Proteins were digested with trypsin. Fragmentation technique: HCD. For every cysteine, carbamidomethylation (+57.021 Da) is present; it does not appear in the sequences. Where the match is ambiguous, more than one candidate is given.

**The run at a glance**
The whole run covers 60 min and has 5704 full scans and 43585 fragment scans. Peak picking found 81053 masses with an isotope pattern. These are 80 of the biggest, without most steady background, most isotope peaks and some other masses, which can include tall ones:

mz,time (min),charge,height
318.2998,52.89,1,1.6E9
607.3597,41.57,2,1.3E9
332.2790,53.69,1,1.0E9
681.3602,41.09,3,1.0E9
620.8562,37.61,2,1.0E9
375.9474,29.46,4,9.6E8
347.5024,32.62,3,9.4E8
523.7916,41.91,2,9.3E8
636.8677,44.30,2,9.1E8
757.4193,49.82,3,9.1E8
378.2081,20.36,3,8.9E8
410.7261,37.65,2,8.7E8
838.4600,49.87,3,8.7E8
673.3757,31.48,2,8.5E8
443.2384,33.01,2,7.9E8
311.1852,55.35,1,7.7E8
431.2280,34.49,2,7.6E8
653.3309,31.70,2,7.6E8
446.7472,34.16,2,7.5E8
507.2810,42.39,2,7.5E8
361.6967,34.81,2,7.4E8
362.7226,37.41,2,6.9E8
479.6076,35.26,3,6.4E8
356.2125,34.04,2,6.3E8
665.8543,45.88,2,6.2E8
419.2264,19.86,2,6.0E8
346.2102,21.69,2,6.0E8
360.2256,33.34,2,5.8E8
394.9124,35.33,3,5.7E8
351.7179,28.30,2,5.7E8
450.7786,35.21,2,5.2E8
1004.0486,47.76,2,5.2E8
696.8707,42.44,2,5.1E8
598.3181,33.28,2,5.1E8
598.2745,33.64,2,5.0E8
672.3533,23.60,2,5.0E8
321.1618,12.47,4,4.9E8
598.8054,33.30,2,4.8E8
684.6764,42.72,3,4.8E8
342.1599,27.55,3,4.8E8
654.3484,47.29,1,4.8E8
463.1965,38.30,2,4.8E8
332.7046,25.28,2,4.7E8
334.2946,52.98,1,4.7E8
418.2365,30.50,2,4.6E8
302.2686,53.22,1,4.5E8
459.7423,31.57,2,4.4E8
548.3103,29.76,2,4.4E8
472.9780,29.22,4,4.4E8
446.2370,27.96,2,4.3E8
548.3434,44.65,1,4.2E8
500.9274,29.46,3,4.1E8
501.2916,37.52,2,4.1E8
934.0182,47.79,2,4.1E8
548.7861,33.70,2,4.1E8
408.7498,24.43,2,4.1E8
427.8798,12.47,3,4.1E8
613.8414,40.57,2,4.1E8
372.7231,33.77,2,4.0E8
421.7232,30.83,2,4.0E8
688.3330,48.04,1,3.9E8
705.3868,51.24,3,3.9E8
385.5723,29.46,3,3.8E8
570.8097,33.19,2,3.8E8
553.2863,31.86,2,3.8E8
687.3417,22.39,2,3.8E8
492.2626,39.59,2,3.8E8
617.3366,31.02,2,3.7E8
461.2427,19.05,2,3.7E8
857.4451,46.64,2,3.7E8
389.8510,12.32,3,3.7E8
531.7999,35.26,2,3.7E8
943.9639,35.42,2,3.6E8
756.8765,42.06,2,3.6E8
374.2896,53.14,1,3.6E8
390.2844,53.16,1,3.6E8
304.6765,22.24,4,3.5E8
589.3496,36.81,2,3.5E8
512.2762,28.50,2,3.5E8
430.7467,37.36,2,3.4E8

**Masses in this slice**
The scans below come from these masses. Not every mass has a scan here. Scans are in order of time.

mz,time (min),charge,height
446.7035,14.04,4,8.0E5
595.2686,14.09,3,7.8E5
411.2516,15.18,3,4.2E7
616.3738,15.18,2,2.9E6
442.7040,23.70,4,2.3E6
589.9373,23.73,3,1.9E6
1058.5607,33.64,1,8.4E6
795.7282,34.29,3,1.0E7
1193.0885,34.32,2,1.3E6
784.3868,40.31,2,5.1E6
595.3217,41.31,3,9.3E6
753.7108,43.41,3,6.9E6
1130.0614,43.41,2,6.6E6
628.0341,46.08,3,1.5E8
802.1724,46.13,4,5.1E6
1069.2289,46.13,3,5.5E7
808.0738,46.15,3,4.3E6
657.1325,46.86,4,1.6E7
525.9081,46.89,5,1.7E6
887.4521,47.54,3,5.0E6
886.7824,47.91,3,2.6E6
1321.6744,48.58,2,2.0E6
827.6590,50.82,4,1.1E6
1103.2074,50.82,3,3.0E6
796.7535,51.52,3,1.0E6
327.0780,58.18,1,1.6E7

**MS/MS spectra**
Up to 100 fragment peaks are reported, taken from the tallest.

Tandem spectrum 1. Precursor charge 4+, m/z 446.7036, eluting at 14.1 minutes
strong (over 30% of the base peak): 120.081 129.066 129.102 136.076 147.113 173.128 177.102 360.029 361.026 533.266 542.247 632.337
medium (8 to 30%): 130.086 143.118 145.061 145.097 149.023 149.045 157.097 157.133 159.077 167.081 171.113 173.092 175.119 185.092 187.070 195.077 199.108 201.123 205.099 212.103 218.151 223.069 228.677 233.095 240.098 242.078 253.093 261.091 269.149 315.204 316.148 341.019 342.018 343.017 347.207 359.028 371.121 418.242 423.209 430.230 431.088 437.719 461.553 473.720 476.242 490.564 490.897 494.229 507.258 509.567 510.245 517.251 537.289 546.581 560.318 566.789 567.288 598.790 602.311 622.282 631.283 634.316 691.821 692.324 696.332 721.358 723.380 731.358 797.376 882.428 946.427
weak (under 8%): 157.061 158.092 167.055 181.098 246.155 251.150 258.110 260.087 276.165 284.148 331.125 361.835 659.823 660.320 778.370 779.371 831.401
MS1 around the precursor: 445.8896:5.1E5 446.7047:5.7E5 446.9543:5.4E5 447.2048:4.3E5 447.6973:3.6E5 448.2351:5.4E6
ID: EQGSDAIHDTVHEM(+15.99)AK
Chance of being right: 0.99
Also possible: n/a
Annotated peaks: 129.102 [y1-H2O]; 130.086 [y1-NH3]; 147.113 [y1]; 201.123 [y2-NH3]; 218.151 [y2]; 240.098 [b2-H2O]; 258.110 [b2]; 284.148 [y5-CH4SO++]; 316.148 [y5++]; 361.835 [y9+++]; 423.209 [y11+++]; 430.230 [y4-CH4SO]; 461.553 [y12+++]; 473.720 [y8++]; 490.564 [y13+++]; 490.897 [y13+++ isotope]; 494.229 [y4]; 509.567 [y14+++]; 542.247 [y9++]; 566.789 [y10-CH4SO++]; 567.288 [y5-CH4SO]; 598.790 [y10++]; 602.311 [y11-CH4SO++]; 631.283 [y5]; 634.316 [y11++]; 659.823 [y12-CH4SO++]; 660.320 [y12-CH4SO++ isotope]; 691.821 [y12++]; 692.324 [y12++ isotope]; 831.401 [y7]; 882.428 [y8-CH4SO]; 946.427 [y8]

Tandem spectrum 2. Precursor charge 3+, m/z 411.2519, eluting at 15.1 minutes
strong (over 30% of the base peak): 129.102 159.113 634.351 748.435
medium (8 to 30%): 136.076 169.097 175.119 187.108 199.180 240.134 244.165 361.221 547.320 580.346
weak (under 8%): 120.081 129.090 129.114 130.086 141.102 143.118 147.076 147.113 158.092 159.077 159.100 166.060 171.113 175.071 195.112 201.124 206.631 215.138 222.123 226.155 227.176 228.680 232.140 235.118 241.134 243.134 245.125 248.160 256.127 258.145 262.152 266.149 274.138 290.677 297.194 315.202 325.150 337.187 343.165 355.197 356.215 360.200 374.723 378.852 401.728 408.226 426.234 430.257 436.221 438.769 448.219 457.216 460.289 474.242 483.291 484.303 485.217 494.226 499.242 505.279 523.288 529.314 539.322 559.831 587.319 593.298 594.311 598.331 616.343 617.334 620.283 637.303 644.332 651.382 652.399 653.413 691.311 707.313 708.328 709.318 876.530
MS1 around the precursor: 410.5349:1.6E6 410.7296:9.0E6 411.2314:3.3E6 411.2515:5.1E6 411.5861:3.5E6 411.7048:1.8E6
ID: IIEKPAPAPAPK
Chance of being right: 0.99
Also possible: n/a
Annotated peaks: 129.102 [y1-H2O]; 130.086 [y1-NH3]; 147.113 [y1]; 199.180 [a2]; 206.631 [y4++]; 226.155 [y2-H2O]; 227.176 [b2]; 240.134 [int(APA)]; 244.165 [y2]; 266.149 [int(PAP)]; 290.677 [y6++]; 297.194 [y3-H2O]; 315.202 [y3]; 337.187 [int(PAPA)]; 355.197 [int(EKP)]; 356.215 [b3]; 374.723 [y8++]; 426.234 [int(EKPA)]; 430.257 [y9-NH3++]; 438.769 [y9++]; 483.291 [y5]; 505.279 [int(PAPAPA)]; 559.831 [y11++]; 580.346 [y6]; 634.351 [y7-NH3]; 651.382 [y7]; 652.399 [b6]; 748.435 [y8]; 876.530 [y9]

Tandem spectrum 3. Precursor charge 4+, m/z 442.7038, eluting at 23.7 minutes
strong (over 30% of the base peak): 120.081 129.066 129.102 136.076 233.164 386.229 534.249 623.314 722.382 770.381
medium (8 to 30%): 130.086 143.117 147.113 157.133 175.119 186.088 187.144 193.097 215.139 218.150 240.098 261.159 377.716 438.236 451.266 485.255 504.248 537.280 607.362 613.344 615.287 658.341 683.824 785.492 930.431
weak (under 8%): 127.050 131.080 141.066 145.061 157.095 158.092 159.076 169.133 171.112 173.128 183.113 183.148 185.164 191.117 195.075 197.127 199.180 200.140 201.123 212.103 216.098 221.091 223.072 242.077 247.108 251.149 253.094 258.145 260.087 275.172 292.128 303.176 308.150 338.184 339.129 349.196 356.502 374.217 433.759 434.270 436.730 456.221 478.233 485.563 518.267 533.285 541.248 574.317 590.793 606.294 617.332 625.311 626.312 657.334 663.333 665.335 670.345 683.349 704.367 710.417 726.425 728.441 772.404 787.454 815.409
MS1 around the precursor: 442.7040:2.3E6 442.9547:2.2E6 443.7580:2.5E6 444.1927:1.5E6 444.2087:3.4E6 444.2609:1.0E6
Relative to scan 1, the neutral mass is about 16.00 Da lighter. The peaks in common include that scan's y1 and y2. Shifted by that mass, divided by the ion's charge: scan 1's y4 to 478.233, y5 to 615.287, y5++ to 308.150, y7 to 815.409, y8 to 930.431.
ID: EQGSDAIHDTVHEMAK
Chance of being right: 0.99
Also possible: n/a
Annotated peaks: 129.102 [y1-H2O]; 130.086 [y1-NH3]; 147.113 [y1]; 200.140 [y2-H2O]; 201.123 [y2-NH3]; 218.150 [y2]; 240.098 [b2-H2O]; 308.150 [y5++]; 356.502 [y9+++]; 456.221 [y12+++]; 478.233 [y4]; 534.249 [y9++]; 590.793 [y10++]; 615.287 [y5]; 626.312 [y11++]; 683.824 [y12++]; 815.409 [y7]; 930.431 [y8]

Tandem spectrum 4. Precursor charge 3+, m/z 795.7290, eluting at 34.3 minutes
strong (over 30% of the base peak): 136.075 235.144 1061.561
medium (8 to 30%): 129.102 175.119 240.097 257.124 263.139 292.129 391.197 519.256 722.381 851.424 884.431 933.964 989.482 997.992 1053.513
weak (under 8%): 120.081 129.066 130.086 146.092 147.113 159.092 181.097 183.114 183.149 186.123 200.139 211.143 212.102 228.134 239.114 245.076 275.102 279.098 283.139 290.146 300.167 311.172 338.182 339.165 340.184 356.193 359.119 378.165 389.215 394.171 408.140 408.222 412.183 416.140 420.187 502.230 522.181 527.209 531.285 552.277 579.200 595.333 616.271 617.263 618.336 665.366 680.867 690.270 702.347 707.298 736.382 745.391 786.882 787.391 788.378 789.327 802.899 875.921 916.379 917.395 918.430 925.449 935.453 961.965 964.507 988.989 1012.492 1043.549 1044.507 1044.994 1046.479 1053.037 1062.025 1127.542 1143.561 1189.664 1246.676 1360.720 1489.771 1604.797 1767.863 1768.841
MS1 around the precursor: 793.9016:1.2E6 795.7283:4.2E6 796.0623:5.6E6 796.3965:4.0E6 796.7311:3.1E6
ID: VYQQVYDENGKPIEGLYVDR
Chance of being right: 0.99
Also possible: n/a
Annotated peaks: 136.075 [Imm-Y]; 175.119 [y1]; 183.149 [int(PI-CO)]; 186.123 [int(GK)]; 200.139 [int(QV-CO)]; 211.143 [int(PI)]; 228.134 [int(QV)]; 235.144 [a2]; 245.076 [int(DE)]; 257.124 [int(QQ)]; 263.139 [b2]; 279.098 [int(YD)]; 290.146 [y2]; 292.129 [int(YQ)]; 300.167 [int(NGK)]; 340.184 [int(PIE)]; 356.193 [int(QQV)]; 359.119 [int(DEN)]; 378.165 [int(VYD)]; 389.215 [y3]; 391.197 [b3]; 408.140 [int(YDE)]; 416.140 [int(DENG)]; 420.187 [int(YQQ)]; 502.230 [b4-NH3]; 519.256 [b4]; 522.181 [int(YDEN)]; 531.285 [y9++]; 552.277 [y4]; 595.333 [y10++]; 665.366 [y5]; 680.867 [y12++]; 722.381 [y6]; 736.382 [y13-H2O++]; 745.391 [y13++]; 802.899 [y14++]; 851.424 [y7]; 875.921 [y15-NH3++]; 884.431 [y15++]; 925.449 [y16-NH3++]; 933.964 [y16++]; 964.507 [y8]; 988.989 [y17-H2O++]; 989.482 [y17-NH3++]; 997.992 [y17++]; 1043.549 [y9-H2O]; 1053.513 [y18-NH3++]; 1061.561 [y9]; 1062.025 [y18++]; 1143.561 [y19++]; 1189.664 [y10]; 1246.676 [y11]; 1360.720 [y12]; 1489.771 [y13]; 1604.797 [y14]; 1767.863 [y15]

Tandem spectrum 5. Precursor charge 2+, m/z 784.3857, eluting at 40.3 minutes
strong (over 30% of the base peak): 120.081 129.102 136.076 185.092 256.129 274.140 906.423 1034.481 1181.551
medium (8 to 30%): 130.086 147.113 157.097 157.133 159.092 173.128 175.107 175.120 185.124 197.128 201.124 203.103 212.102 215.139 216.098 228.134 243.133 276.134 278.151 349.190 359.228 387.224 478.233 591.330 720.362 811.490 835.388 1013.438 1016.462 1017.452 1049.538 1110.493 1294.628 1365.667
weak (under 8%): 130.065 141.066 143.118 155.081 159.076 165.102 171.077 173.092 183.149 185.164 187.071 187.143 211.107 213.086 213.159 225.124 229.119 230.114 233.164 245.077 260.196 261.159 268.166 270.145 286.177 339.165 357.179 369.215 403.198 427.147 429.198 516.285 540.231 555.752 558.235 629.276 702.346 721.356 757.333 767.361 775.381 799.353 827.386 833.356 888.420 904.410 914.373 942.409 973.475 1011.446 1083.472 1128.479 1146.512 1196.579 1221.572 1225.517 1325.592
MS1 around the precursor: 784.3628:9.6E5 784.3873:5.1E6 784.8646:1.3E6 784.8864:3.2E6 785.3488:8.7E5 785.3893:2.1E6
ID: TTALFQADELEAMK
Chance of being right: 0.99
Also possible: n/a
Annotated peaks: 120.081 [Imm-F]; 129.102 [y1-H2O]; 130.086 [y1-NH3]; 147.113 [y1]; 155.081 [int(TA-H2O)]; 159.076 [int(AD-CO)]; 173.092 [int(TA)]; 175.107 [a2]; 185.092 [b2-H2O]; 187.071 [int(AD)]; 203.103 [b2]; 215.139 [int(EL-CO)]; 225.124 [int(EL-H2O)]; 233.164 [int(LF-CO)]; 243.133 [int(EL)]; 245.077 [int(DE)]; 256.129 [b3-H2O]; 261.159 [int(LF)]; 268.166 [int(TAL-H2O)]; 274.140 [b3]; 276.134 [int(FQ)]; 278.151 [y2]; 286.177 [int(TAL)]; 349.190 [y3]; 359.228 [a4]; 369.215 [b4-H2O]; 387.224 [b4]; 429.198 [int(ADEL)]; 478.233 [y4]; 516.285 [b5-H2O]; 702.346 [y6-H2O]; 720.362 [y6]; 775.381 [p-H2O++]; 835.388 [y7]; 888.420 [y8-H2O]; 906.423 [y8]; 1016.462 [y9-H2O]; 1017.452 [y9-NH3]; 1034.481 [y9]; 1181.551 [y10]; 1294.628 [y11]; 1365.667 [y12]

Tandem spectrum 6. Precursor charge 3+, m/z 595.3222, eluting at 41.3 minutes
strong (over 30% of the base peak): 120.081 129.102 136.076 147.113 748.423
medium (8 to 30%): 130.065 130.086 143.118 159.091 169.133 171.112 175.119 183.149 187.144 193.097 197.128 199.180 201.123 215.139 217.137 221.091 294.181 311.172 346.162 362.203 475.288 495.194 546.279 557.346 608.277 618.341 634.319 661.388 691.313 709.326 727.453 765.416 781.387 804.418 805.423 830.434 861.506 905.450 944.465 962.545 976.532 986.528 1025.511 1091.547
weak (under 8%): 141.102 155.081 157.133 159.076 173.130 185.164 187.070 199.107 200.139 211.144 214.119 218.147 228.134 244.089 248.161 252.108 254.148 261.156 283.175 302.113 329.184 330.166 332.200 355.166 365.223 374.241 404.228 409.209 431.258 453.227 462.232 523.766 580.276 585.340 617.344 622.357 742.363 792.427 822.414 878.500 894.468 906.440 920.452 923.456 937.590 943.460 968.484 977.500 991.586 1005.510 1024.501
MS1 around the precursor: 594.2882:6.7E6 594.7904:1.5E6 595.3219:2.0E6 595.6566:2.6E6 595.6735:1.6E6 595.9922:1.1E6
ID: HNENLTLTLSSVLNTK
Chance of being right: 0.99
Also possible: n/a
Annotated peaks: 129.102 [y1-H2O]; 130.086 [y1-NH3]; 147.113 [y1]; 248.161 [y2]; 252.108 [b2]; 311.172 [int(NLT-H2O)]; 329.184 [int(NLT)]; 346.162 [b6-H2O++]; 355.166 [b6++]; 362.203 [y3]; 431.258 [y8++]; 453.227 [b8-H2O++]; 462.232 [b8++]; 475.288 [y4]; 495.194 [b4]; 608.277 [b5]; 661.388 [y6]; 691.313 [b6-H2O]; 709.326 [b6]; 748.423 [y7]; 822.414 [b7]; 861.506 [y8]; 905.450 [b8-H2O]; 906.440 [b8-NH3]; 923.456 [b8]; 962.545 [y9]

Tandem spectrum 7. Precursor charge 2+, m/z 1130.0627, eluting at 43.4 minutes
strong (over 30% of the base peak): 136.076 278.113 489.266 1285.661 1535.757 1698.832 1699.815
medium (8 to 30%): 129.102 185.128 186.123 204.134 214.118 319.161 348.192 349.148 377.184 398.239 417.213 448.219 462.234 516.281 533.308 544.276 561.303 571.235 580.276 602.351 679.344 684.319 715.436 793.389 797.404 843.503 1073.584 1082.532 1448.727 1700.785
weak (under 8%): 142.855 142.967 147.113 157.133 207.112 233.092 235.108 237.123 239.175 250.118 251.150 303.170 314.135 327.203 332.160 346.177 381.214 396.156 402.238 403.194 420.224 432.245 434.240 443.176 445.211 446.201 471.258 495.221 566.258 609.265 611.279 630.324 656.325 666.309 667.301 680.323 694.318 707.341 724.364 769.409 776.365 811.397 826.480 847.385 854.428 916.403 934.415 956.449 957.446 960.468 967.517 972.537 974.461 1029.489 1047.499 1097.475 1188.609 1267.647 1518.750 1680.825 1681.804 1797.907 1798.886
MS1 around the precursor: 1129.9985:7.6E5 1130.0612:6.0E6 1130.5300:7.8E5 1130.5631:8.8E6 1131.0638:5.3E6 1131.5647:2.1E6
ID: LAYNVYSYPDTEQLIGLDGK
Chance of being right: 0.99
Also possible: n/a
Annotated peaks: 129.102 [y1-H2O]; 136.076 [Imm-Y]; 147.113 [y1]; 157.133 [a2]; 185.128 [b2]; 186.123 [y2-H2O]; 204.134 [y2]; 207.112 [int(AY-CO)]; 214.118 [int(NV)]; 235.108 [int(AY)]; 250.118 [int(YN-CO)]; 278.113 [int(YN)]; 314.135 [int(PDT)]; 319.161 [y3]; 348.192 [b3]; 349.148 [int(AYN)]; 377.184 [int(YNV)]; 432.245 [y4]; 434.240 [a4]; 443.176 [int(PDTE)]; 445.211 [b4-NH3]; 448.219 [int(AYNV)]; 462.234 [b4]; 471.258 [y5-H2O]; 489.266 [y5]; 533.308 [a5]; 544.276 [b5-NH3]; 561.303 [b5]; 571.235 [int(PDTEQ)]; 602.351 [y6]; 684.319 [int(PDTEQL)]; 707.341 [b6-NH3]; 715.436 [y7]; 724.364 [b6]; 793.389 [b7-H2O]; 811.397 [b7]; 956.449 [b8-H2O]; 957.446 [b8-H2O isotope]; 972.537 [y9]; 974.461 [b8]; 1029.489 [y18-NH3++]; 1073.584 [y10]; 1188.609 [y11]; 1267.647 [y12-H2O]; 1285.661 [y12]; 1448.727 [y13]; 1535.757 [y14]; 1680.825 [y15-H2O]; 1681.804 [y15-NH3]; 1698.832 [y15]

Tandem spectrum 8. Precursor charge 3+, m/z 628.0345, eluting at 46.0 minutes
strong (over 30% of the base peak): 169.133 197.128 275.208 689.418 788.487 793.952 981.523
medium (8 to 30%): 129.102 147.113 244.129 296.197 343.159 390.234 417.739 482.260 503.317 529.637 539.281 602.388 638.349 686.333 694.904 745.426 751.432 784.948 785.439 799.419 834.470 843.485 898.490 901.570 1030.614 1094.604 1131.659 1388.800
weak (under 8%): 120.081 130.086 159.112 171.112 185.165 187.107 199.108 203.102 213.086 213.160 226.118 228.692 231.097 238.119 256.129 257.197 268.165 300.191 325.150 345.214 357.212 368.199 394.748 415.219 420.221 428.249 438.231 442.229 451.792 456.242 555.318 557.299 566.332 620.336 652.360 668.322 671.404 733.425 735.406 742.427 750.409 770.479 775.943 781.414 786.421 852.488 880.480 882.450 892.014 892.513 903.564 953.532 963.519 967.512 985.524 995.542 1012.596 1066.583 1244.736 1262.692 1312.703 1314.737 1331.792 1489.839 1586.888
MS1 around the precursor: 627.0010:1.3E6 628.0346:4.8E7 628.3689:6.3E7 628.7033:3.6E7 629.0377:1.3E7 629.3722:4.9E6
ID: VPVPTGSLTELVSVLDKK
Chance of being right: 0.99
Also possible: n/a
Annotated peaks: 129.102 [y1-H2O]; 130.086 [y1-NH3]; 147.113 [y1]; 169.133 [a2]; 171.112 [int(PT-CO)]; 185.165 [int(LV-CO)]; 187.107 [y3-NH3++]; 197.128 [b2]; 199.108 [int(PT)]; 203.102 [int(TE-CO)]; 213.086 [int(TE-H2O)]; 213.160 [int(LV)]; 231.097 [int(TE)]; 238.119 [int(PTG-H2O)]; 244.129 [int(DK)]; 256.129 [int(PTG)]; 257.197 [y2-H2O]; 275.208 [y2]; 296.197 [b3]; 300.191 [int(LVS)]; 343.159 [int(PTGS)]; 345.214 [y6++]; 357.212 [int(LDK)]; 390.234 [y3]; 394.748 [y7++]; 415.219 [int(SVLD)]; 456.242 [int(PTGSL)]; 503.317 [y4]; 529.637 [y15+++]; 539.281 [int(PVPTGS)]; 566.332 [y10++]; 602.388 [y5]; 620.336 [b7-H2O]; 638.349 [b7]; 671.404 [y6-H2O]; 689.418 [y6]; 694.904 [y13++]; 733.425 [b8-H2O]; 745.426 [y14++]; 751.432 [b8]; 770.479 [y7-H2O]; 784.948 [y15-H2O++]; 785.439 [y15-NH3++]; 788.487 [y7]; 793.952 [y15++]; 834.470 [b9-H2O]; 843.485 [y16++]; 852.488 [b9]; 892.014 [y17++]; 892.513 [y17++ isotope]; 901.570 [y8]; 953.532 [a10]; 963.519 [b10-H2O]; 981.523 [b10]; 1012.596 [y9-H2O]; 1030.614 [y9]; 1094.604 [b11]; 1131.659 [y10]; 1244.736 [y11]; 1262.692 [b13-H2O]; 1314.737 [y12-NH3]; 1388.800 [y13]; 1489.839 [y14]; 1586.888 [y15]

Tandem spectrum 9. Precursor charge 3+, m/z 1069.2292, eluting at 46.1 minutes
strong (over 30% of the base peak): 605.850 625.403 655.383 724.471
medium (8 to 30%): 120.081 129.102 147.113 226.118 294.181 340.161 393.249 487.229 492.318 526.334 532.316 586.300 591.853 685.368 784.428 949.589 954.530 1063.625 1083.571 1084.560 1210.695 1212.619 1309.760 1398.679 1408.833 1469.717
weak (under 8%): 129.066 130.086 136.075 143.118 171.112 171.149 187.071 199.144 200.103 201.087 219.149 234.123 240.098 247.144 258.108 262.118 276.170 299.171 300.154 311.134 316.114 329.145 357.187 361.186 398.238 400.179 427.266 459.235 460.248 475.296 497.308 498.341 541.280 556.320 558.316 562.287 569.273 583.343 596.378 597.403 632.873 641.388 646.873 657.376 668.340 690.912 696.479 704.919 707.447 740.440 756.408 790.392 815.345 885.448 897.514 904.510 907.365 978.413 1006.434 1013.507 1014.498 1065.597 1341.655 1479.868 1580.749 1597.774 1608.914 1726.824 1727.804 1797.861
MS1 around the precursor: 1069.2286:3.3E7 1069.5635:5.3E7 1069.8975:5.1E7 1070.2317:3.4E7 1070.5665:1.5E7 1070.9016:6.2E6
ID: KGQLVVVPQNFVVAEQAGEEEGLEYVVFK
Chance of being right: 0.99
Also possible: n/a
Annotated peaks: 120.081 [Imm-F]; 129.066 [int(AG)]; 129.102 [y1-H2O]; 130.086 [y1-NH3]; 136.075 [Imm-Y]; 143.118 [int(VA-CO)]; 147.113 [y1]; 171.112 [int(VA)]; 171.149 [int(VV-CO)]; 187.071 [int(GE)]; 199.144 [int(VV)]; 200.103 [int(QA)]; 201.087 [int(AE)]; 219.149 [int(FV-CO)]; 226.118 [int(PQ)]; 234.123 [int(NF-CO)]; 240.098 [int(EQ-H2O)]; 247.144 [int(FV)]; 258.108 [int(EQ)]; 262.118 [int(NF)]; 276.170 [y2-H2O]; 294.181 [y2]; 299.171 [int(GQL)]; 300.154 [int(VAE)]; 311.134 [int(AEQ-H2O)]; 316.114 [int(GEE)]; 329.145 [int(AEQ)]; 340.161 [int(PQN)]; 361.186 [int(NFV)]; 393.249 [y3]; 398.238 [int(GQLV)]; 427.266 [b4]; 475.296 [b9++]; 487.229 [int(PQNF)]; 492.318 [y4]; 498.341 [a5]; 526.334 [b5]; 532.316 [b10++]; 586.300 [int(PQNFV)]; 605.850 [b11++]; 625.403 [b6]; 646.873 [b12-NH3++]; 655.383 [y5]; 685.368 [int(PQNFVV)]; 696.479 [a7]; 704.919 [b13++]; 707.447 [b7-NH3]; 724.471 [b7]; 740.440 [b14++]; 784.428 [y6]; 790.392 [y14-H2O++]; 897.514 [y7]; 904.510 [b17++]; 949.589 [b9]; 954.530 [y8]; 1063.625 [b10]; 1083.571 [y9]; 1210.695 [b11]; 1212.619 [y10]; 1309.760 [b12]; 1341.655 [y11]; 1398.679 [y12]; 1408.833 [b13]; 1469.717 [y13]; 1479.868 [b14]; 1580.749 [y14-NH3]; 1597.774 [y14]; 1608.914 [b15]; 1726.824 [y15]; 1797.861 [y16]

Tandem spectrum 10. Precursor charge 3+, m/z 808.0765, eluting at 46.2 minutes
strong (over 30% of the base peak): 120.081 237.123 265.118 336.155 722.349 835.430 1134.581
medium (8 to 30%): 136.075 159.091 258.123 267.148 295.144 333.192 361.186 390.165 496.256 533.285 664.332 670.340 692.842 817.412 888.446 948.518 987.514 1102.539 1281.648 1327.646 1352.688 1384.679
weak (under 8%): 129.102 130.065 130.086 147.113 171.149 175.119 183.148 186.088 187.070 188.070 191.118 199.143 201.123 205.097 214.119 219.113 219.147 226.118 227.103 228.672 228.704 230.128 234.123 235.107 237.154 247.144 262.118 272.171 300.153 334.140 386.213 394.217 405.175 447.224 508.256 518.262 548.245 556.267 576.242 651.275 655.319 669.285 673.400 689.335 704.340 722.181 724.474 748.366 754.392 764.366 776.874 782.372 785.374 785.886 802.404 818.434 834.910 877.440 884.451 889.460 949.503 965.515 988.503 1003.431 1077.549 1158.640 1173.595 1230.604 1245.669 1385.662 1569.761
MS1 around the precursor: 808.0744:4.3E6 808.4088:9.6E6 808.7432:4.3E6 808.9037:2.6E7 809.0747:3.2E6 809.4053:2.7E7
ID: FFVNFVVGQGPGADVAFHFNPR
Chance of being right: 0.99
Also possible: n/a
Annotated peaks: 120.081 [Imm-F]; 175.119 [y1]; 226.118 [int(PGA)]; 267.148 [y4++]; 272.171 [y2]; 295.144 [b2]; 361.186 [int(FVN)]; 386.213 [y3]; 394.217 [b3]; 508.256 [b4]; 533.285 [y4]; 655.319 [b5]; 664.332 [y12++]; 670.340 [y5]; 692.842 [y13++]; 748.366 [y14-NH3++]; 754.392 [b6]; 776.874 [y15-NH3++]; 785.374 [y15++]; 802.404 [p-NH3+++]; 817.412 [y6]; 834.910 [y16++]; 884.451 [y17++]; 888.446 [y7]; 987.514 [y8]; 1077.549 [b10-H2O]; 1102.539 [y9]; 1173.595 [y10]; 1230.604 [y11]; 1327.646 [y12]; 1384.679 [y13]; 1569.761 [y15]
Likely also present: TYAFGEIIPEYWK, charge 2, m/z 808.90; its peaks: 147.113 [y1]; 265.118 [b2]; 333.192 [y2]; 336.155 [b3]; 496.256 [y3]; 669.285 [b6]; 722.349 [y5]; 782.372 [b7]; 835.430 [y6]; 948.518 [y7]; 1134.581 [y9]; 1281.648 [y10]; 1352.688 [y11]

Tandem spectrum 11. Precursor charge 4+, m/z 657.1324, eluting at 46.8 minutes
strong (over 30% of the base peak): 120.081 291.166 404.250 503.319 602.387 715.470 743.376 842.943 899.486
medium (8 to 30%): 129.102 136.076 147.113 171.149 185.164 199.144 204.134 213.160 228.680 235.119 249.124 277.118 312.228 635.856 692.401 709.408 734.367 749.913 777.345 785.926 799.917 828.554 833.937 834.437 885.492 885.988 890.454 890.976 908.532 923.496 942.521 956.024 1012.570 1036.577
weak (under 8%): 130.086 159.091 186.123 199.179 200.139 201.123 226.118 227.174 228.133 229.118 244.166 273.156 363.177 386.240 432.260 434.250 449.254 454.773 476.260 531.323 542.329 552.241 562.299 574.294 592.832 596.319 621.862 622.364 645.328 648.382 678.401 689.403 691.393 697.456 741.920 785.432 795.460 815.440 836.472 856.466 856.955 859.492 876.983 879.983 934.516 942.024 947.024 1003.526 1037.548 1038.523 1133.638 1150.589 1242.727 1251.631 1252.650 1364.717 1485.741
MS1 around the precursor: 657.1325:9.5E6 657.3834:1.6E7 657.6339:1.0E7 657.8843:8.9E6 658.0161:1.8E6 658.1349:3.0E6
ID: AKPHTIFLPQHIDADLILVVLSGK
Chance of being right: 0.99
Also possible: n/a
Annotated peaks: 120.081 [Imm-F]; 129.102 [y1-H2O]; 130.086 [y1-NH3]; 147.113 [y1]; 171.149 [int(VV-CO)]; 185.164 [int(LV-CO)]; 186.123 [y2-H2O]; 199.144 [int(VV)]; 199.179 [int(LI-CO)]; 200.139 [b2]; 201.123 [int(LS)]; 204.134 [y2]; 213.160 [int(LV)]; 226.118 [int(PQ)]; 227.174 [int(LI)]; 229.118 [int(ID)]; 235.119 [int(PH)]; 273.156 [y3-H2O]; 291.166 [y3]; 312.228 [int(LVV)]; 363.177 [int(PQH)]; 386.240 [y4-H2O]; 404.250 [y4]; 434.250 [b4]; 454.773 [b8++]; 476.260 [int(LPQH)]; 503.319 [y5]; 562.299 [b15+++]; 596.319 [int(PHTIF)]; 602.387 [y6]; 621.862 [y12++]; 622.364 [y12++ isotope]; 635.856 [b11++]; 648.382 [b6]; 692.401 [b12++]; 697.456 [y7-H2O]; 715.470 [y7]; 749.913 [b13++]; 785.432 [b14++]; 828.554 [y8]; 833.937 [b15-H2O++]; 834.437 [b15-NH3++]; 842.943 [b15++]; 859.492 [y16++]; 890.976 [b16-NH3++]; 899.486 [b16++]; 908.532 [b8]; 947.024 [b17-H2O++]; 956.024 [b17++]; 1012.570 [b18++]; 1133.638 [b10]; 1242.727 [y12]

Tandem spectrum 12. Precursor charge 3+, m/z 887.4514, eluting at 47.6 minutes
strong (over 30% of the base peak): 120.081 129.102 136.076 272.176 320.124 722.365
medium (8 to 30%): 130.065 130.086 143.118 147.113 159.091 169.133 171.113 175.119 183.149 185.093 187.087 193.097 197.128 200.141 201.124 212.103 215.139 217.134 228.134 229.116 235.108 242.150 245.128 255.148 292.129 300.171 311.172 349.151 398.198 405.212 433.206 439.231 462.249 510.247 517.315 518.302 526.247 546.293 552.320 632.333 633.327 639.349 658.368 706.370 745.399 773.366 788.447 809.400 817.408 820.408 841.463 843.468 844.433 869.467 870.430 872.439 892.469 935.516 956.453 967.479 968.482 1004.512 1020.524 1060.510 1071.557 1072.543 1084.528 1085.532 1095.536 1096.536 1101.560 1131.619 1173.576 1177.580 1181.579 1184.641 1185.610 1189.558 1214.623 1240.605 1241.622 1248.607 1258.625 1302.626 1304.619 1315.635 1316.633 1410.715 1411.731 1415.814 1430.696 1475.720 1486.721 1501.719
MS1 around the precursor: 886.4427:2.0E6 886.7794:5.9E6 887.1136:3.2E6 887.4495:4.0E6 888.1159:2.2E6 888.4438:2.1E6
ID: FGDLLSPNVQLGLGYQFSPVFGM(+15.99)R via the M+2 peak
Chance of being right: 0.75
Also possible: FGDLISPNVQLGLGYQFSPVFGM(+15.99)R via the M+2 peak, 0.20
Annotated peaks for the leading candidate: 120.081 [Imm-F]; 136.076 [Imm-Y]; 175.119 [y1]; 187.087 [b2-H2O]; 228.134 [int(GLG)]; 292.129 [a3]; 311.172 [int(PNV)]; 320.124 [b3]; 349.151 [int(GYQ)]; 405.212 [a4]; 433.206 [b4]; 439.231 [int(PNVQ)]; 462.249 [y4-CH4SO]; 518.302 [a5]; 526.247 [y4]; 546.293 [b5]; 633.327 [b6]; 658.368 [y6-CH4SO]; 722.365 [y6]; 745.399 [y7-CH4SO]; 809.400 [y7]; 844.433 [b8]; 892.469 [y8-CH4SO]; 956.453 [y8]; 1004.512 [y18-H2O++]; 1020.524 [y9-CH4SO]; 1071.557 [b10]; 1084.528 [y9]; 1085.532 [y9 isotope]; 1184.641 [b11]; 1304.619 [y11]; 1410.715 [y13-CH4SO]; 1411.731 [b14]

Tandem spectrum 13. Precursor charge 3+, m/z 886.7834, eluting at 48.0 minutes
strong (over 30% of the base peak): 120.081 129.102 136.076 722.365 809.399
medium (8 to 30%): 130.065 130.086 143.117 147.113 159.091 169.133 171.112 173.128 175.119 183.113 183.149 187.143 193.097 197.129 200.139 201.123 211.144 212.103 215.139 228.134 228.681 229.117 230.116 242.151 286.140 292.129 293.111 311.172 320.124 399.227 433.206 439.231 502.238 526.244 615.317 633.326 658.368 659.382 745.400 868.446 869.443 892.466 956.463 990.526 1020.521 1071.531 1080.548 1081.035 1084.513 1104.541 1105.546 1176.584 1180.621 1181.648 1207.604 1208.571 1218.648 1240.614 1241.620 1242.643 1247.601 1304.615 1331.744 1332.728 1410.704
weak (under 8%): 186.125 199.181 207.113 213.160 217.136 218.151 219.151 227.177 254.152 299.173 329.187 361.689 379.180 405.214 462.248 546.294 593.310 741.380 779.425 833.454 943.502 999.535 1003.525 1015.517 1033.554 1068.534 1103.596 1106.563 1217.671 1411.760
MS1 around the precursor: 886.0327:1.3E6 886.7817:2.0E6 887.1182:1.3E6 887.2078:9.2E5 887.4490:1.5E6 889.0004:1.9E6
ID: FGDLISPNVQLGLGYQFSPVFGM(+15.99)R
Chance of being right: 0.70
Also possible: FGDLLSPNVQLGLGYQFSPVFGM(+15.99)R, 0.30
Annotated peaks for the leading candidate: 120.081 [Imm-F]; 136.076 [Imm-Y]; 175.119 [y1]; 228.134 [int(GLG)]; 286.140 [int(GDL)]; 292.129 [a3]; 299.173 [int(QLG)]; 311.172 [int(PNV)]; 320.124 [b3]; 361.689 [y6++]; 379.180 [y3]; 399.227 [int(GDLI)]; 405.214 [a4]; 433.206 [b4]; 439.231 [int(PNVQ)]; 462.248 [y4-CH4SO]; 526.244 [y4]; 546.294 [b5]; 615.317 [b6-H2O]; 633.326 [b6]; 658.368 [y6-CH4SO]; 722.365 [y6]; 745.400 [y7-CH4SO]; 809.399 [y7]; 892.466 [y8-CH4SO]; 943.502 [b9]; 956.463 [y8]; 1020.521 [y9-CH4SO]; 1071.531 [b10]; 1084.513 [y9]; 1240.614 [y11-CH4SO]; 1241.620 [y11-CH4SO isotope]; 1247.601 [y10]; 1304.615 [y11]; 1411.760 [b14]

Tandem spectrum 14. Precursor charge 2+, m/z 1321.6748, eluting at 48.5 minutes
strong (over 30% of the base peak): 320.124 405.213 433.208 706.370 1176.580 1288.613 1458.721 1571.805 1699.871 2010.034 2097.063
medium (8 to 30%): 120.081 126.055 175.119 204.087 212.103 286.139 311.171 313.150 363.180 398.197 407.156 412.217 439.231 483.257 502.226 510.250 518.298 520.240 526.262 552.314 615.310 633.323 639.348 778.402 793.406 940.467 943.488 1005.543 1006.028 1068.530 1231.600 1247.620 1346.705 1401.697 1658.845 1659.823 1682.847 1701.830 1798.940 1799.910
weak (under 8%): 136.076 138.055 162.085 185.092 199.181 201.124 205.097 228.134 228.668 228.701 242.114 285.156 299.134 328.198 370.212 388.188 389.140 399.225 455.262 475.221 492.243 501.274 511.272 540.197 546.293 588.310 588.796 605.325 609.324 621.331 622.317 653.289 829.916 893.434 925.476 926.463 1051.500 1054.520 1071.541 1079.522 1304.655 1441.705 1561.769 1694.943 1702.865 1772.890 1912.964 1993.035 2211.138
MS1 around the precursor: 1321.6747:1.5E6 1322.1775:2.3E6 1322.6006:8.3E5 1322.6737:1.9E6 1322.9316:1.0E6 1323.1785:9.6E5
ID: FGDLISPNVQLGLGYQFSPVFGMR
Chance of being right: 0.70
Also possible: FGDLLSPNVQLGLGYQFSPVFGMR, 0.30
Annotated peaks for the leading candidate: 120.081 [Imm-F]; 136.076 [Imm-Y]; 175.119 [y1]; 185.092 [int(SP)]; 201.124 [int(IS)]; 205.097 [b2]; 212.103 [int(PN)]; 228.134 [int(VQ)]; 286.139 [int(GDL)]; 299.134 [int(SPN)]; 311.171 [int(PNV)]; 320.124 [b3]; 363.180 [y3]; 399.225 [int(GDLI)]; 405.213 [a4]; 412.217 [int(ISPN)]; 433.208 [b4]; 439.231 [int(PNVQ)]; 455.262 [int(NVQL)]; 510.250 [y4]; 518.298 [a5]; 546.293 [b5]; 552.314 [int(PNVQL)]; 605.325 [a6]; 609.324 [y5]; 615.310 [b6-H2O]; 633.323 [b6]; 706.370 [y6]; 793.406 [y7]; 925.476 [b9-H2O]; 926.463 [b9-NH3]; 940.467 [y8]; 943.488 [b9]; 1051.500 [y9-NH3]; 1054.520 [b10-NH3]; 1068.530 [y9]; 1071.541 [b10]; 1231.600 [y10]; 1288.613 [y11]; 1401.697 [y12]; 1441.705 [y13-NH3]; 1458.721 [y13]; 1571.805 [y14]; 1682.847 [y15-NH3]; 1699.871 [y15]; 1702.865 [b16]; 1798.940 [y16]; 1912.964 [y17]; 2010.034 [y18]; 2097.063 [y19]

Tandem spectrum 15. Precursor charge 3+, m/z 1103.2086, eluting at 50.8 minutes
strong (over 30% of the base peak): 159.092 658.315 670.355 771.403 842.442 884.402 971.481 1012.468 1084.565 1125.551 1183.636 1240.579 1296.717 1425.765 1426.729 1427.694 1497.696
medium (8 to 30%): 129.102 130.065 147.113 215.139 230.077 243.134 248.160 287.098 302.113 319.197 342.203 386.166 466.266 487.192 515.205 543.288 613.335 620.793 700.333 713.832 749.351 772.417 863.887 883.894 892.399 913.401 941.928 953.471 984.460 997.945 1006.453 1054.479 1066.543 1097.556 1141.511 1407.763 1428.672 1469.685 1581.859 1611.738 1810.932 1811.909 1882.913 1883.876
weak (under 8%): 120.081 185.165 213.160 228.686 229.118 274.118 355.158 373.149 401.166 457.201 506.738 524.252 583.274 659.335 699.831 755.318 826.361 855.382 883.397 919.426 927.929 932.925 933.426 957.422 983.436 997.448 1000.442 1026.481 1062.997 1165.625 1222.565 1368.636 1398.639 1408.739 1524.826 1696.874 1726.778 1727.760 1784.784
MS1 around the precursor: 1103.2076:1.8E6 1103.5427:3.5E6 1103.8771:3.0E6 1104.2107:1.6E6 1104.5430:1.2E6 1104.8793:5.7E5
ID: VSAERDPEQIDWANDGVEIVLEATGFFATK
Chance of being right: 0.99
Also possible: n/a
Annotated peaks: 120.081 [Imm-F]; 129.102 [y1-H2O]; 147.113 [y1]; 159.092 [Imm-W]; 185.165 [int(IV-CO)]; 213.160 [int(IV)]; 215.139 [int(EI-CO)]; 229.118 [int(ID)]; 230.077 [int(ND)]; 243.134 [int(EI)]; 248.160 [y2]; 274.118 [int(DW-CO)]; 287.098 [int(NDG)]; 302.113 [int(DW)]; 319.197 [y3]; 342.203 [int(VEI)]; 355.158 [int(PEQ)]; 373.149 [int(DWA)]; 386.166 [int(NDGV)]; 401.166 [int(DGVE)]; 466.266 [y4]; 487.192 [int(DWAN)]; 506.738 [b9++]; 543.288 [b5]; 583.274 [int(PEQID)]; 613.335 [y5]; 620.793 [b11++]; 658.315 [b6]; 670.355 [y6]; 713.832 [b12++]; 749.351 [b13++]; 771.403 [y7]; 842.442 [y8]; 863.887 [b15++]; 883.397 [b16-H2O++]; 883.894 [b16-H2O++ isotope]; 892.399 [b16++]; 932.925 [b17-H2O++]; 933.426 [b17-NH3++]; 941.928 [b17++]; 953.471 [y9-H2O]; 971.481 [y9]; 997.448 [b18-H2O++]; 997.945 [b18-NH3++]; 1006.453 [b18++]; 1012.468 [b9]; 1054.479 [b19-NH3++]; 1062.997 [b19++]; 1084.565 [y10]; 1097.556 [a10]; 1125.551 [b10]; 1165.625 [y11-H2O]; 1183.636 [y11]; 1222.565 [b11-H2O]; 1240.579 [b11]; 1296.717 [y12]; 1407.763 [y13-H2O]; 1408.739 [y13-NH3]; 1425.765 [y13]; 1497.696 [b13]; 1524.826 [y14]; 1581.859 [y15]; 1611.738 [b14]; 1696.874 [y16]; 1726.778 [b15]; 1810.932 [y17]

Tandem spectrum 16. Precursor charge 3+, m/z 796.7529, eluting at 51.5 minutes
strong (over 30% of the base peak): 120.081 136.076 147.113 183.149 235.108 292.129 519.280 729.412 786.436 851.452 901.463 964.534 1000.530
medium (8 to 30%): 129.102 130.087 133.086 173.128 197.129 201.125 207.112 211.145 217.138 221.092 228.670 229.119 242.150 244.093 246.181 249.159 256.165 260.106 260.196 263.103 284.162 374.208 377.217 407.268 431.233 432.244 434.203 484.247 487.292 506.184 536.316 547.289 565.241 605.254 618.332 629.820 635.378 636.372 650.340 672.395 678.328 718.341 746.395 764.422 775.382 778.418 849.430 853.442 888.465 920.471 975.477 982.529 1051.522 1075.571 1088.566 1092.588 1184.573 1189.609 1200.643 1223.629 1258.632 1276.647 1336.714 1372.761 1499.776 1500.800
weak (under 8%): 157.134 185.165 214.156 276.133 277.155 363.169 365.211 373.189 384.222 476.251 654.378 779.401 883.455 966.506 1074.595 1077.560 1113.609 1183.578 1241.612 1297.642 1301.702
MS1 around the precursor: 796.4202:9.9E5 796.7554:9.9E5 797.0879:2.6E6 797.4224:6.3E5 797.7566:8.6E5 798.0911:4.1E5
ID: YGAIAAMPIYIMQLSEVEFLK via the M+1 peak
Chance of being right: 0.99
Also possible: n/a
Annotated peaks: 120.081 [Imm-F]; 129.102 [y1-H2O]; 130.087 [y1-NH3]; 136.076 [Imm-Y]; 147.113 [y1]; 221.092 [b2]; 242.150 [int(GAI)]; 256.165 [int(AIA)]; 260.196 [y2]; 292.129 [b3]; 373.189 [int(IMQ)]; 374.208 [int(PIY)]; 407.268 [y3]; 476.251 [b5]; 487.292 [int(PIYI)]; 519.280 [y4-NH3]; 536.316 [y4]; 547.289 [b6]; 618.332 [int(PIYIM)]; 635.378 [y5]; 678.328 [b7]; 746.395 [int(PIYIMQ)]; 764.422 [y6]; 775.382 [b8]; 851.452 [y7]; 888.465 [b9]; 964.534 [y8]; 1051.522 [b10]; 1074.595 [y9-H2O]; 1075.571 [y9-NH3]; 1092.588 [y9]; 1223.629 [y10]; 1336.714 [y11]; 1499.776 [y12]

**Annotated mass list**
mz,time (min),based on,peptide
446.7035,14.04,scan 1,EQGSDAIHDTVHEM(+15.99)AK
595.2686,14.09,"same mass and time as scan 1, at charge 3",EQGSDAIHDTVHEM(+15.99)AK
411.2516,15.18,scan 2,IIEKPAPAPAPK
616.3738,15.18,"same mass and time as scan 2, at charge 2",IIEKPAPAPAPK
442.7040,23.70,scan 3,EQGSDAIHDTVHEMAK
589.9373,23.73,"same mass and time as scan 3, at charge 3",EQGSDAIHDTVHEMAK
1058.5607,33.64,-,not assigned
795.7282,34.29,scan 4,VYQQVYDENGKPIEGLYVDR
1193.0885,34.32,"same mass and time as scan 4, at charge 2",VYQQVYDENGKPIEGLYVDR
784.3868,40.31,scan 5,TTALFQADELEAMK
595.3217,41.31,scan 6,HNENLTLTLSSVLNTK
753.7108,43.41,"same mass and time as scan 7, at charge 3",LAYNVYSYPDTEQLIGLDGK
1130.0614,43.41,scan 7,LAYNVYSYPDTEQLIGLDGK
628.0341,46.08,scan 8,VPVPTGSLTELVSVLDKK
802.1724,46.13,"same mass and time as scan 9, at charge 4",KGQLVVVPQNFVVAEQAGEEEGLEYVVFK
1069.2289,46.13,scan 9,KGQLVVVPQNFVVAEQAGEEEGLEYVVFK
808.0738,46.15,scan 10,FFVNFVVGQGPGADVAFHFNPR
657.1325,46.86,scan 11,AKPHTIFLPQHIDADLILVVLSGK
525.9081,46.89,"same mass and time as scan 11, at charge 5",AKPHTIFLPQHIDADLILVVLSGK
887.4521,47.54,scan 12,FGDLLSPNVQLGLGYQFSPVFGM(+15.99)R via the M+2 peak (I or L uncertain)
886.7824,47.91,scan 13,FGDLISPNVQLGLGYQFSPVFGM(+15.99)R (I or L uncertain)
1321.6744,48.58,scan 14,FGDLISPNVQLGLGYQFSPVFGMR (I or L uncertain)
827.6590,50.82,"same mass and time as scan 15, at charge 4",VSAERDPEQIDWANDGVEIVLEATGFFATK
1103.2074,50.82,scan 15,VSAERDPEQIDWANDGVEIVLEATGFFATK
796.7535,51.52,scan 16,YGAIAAMPIYIMQLSEVEFLK via the M+1 peak
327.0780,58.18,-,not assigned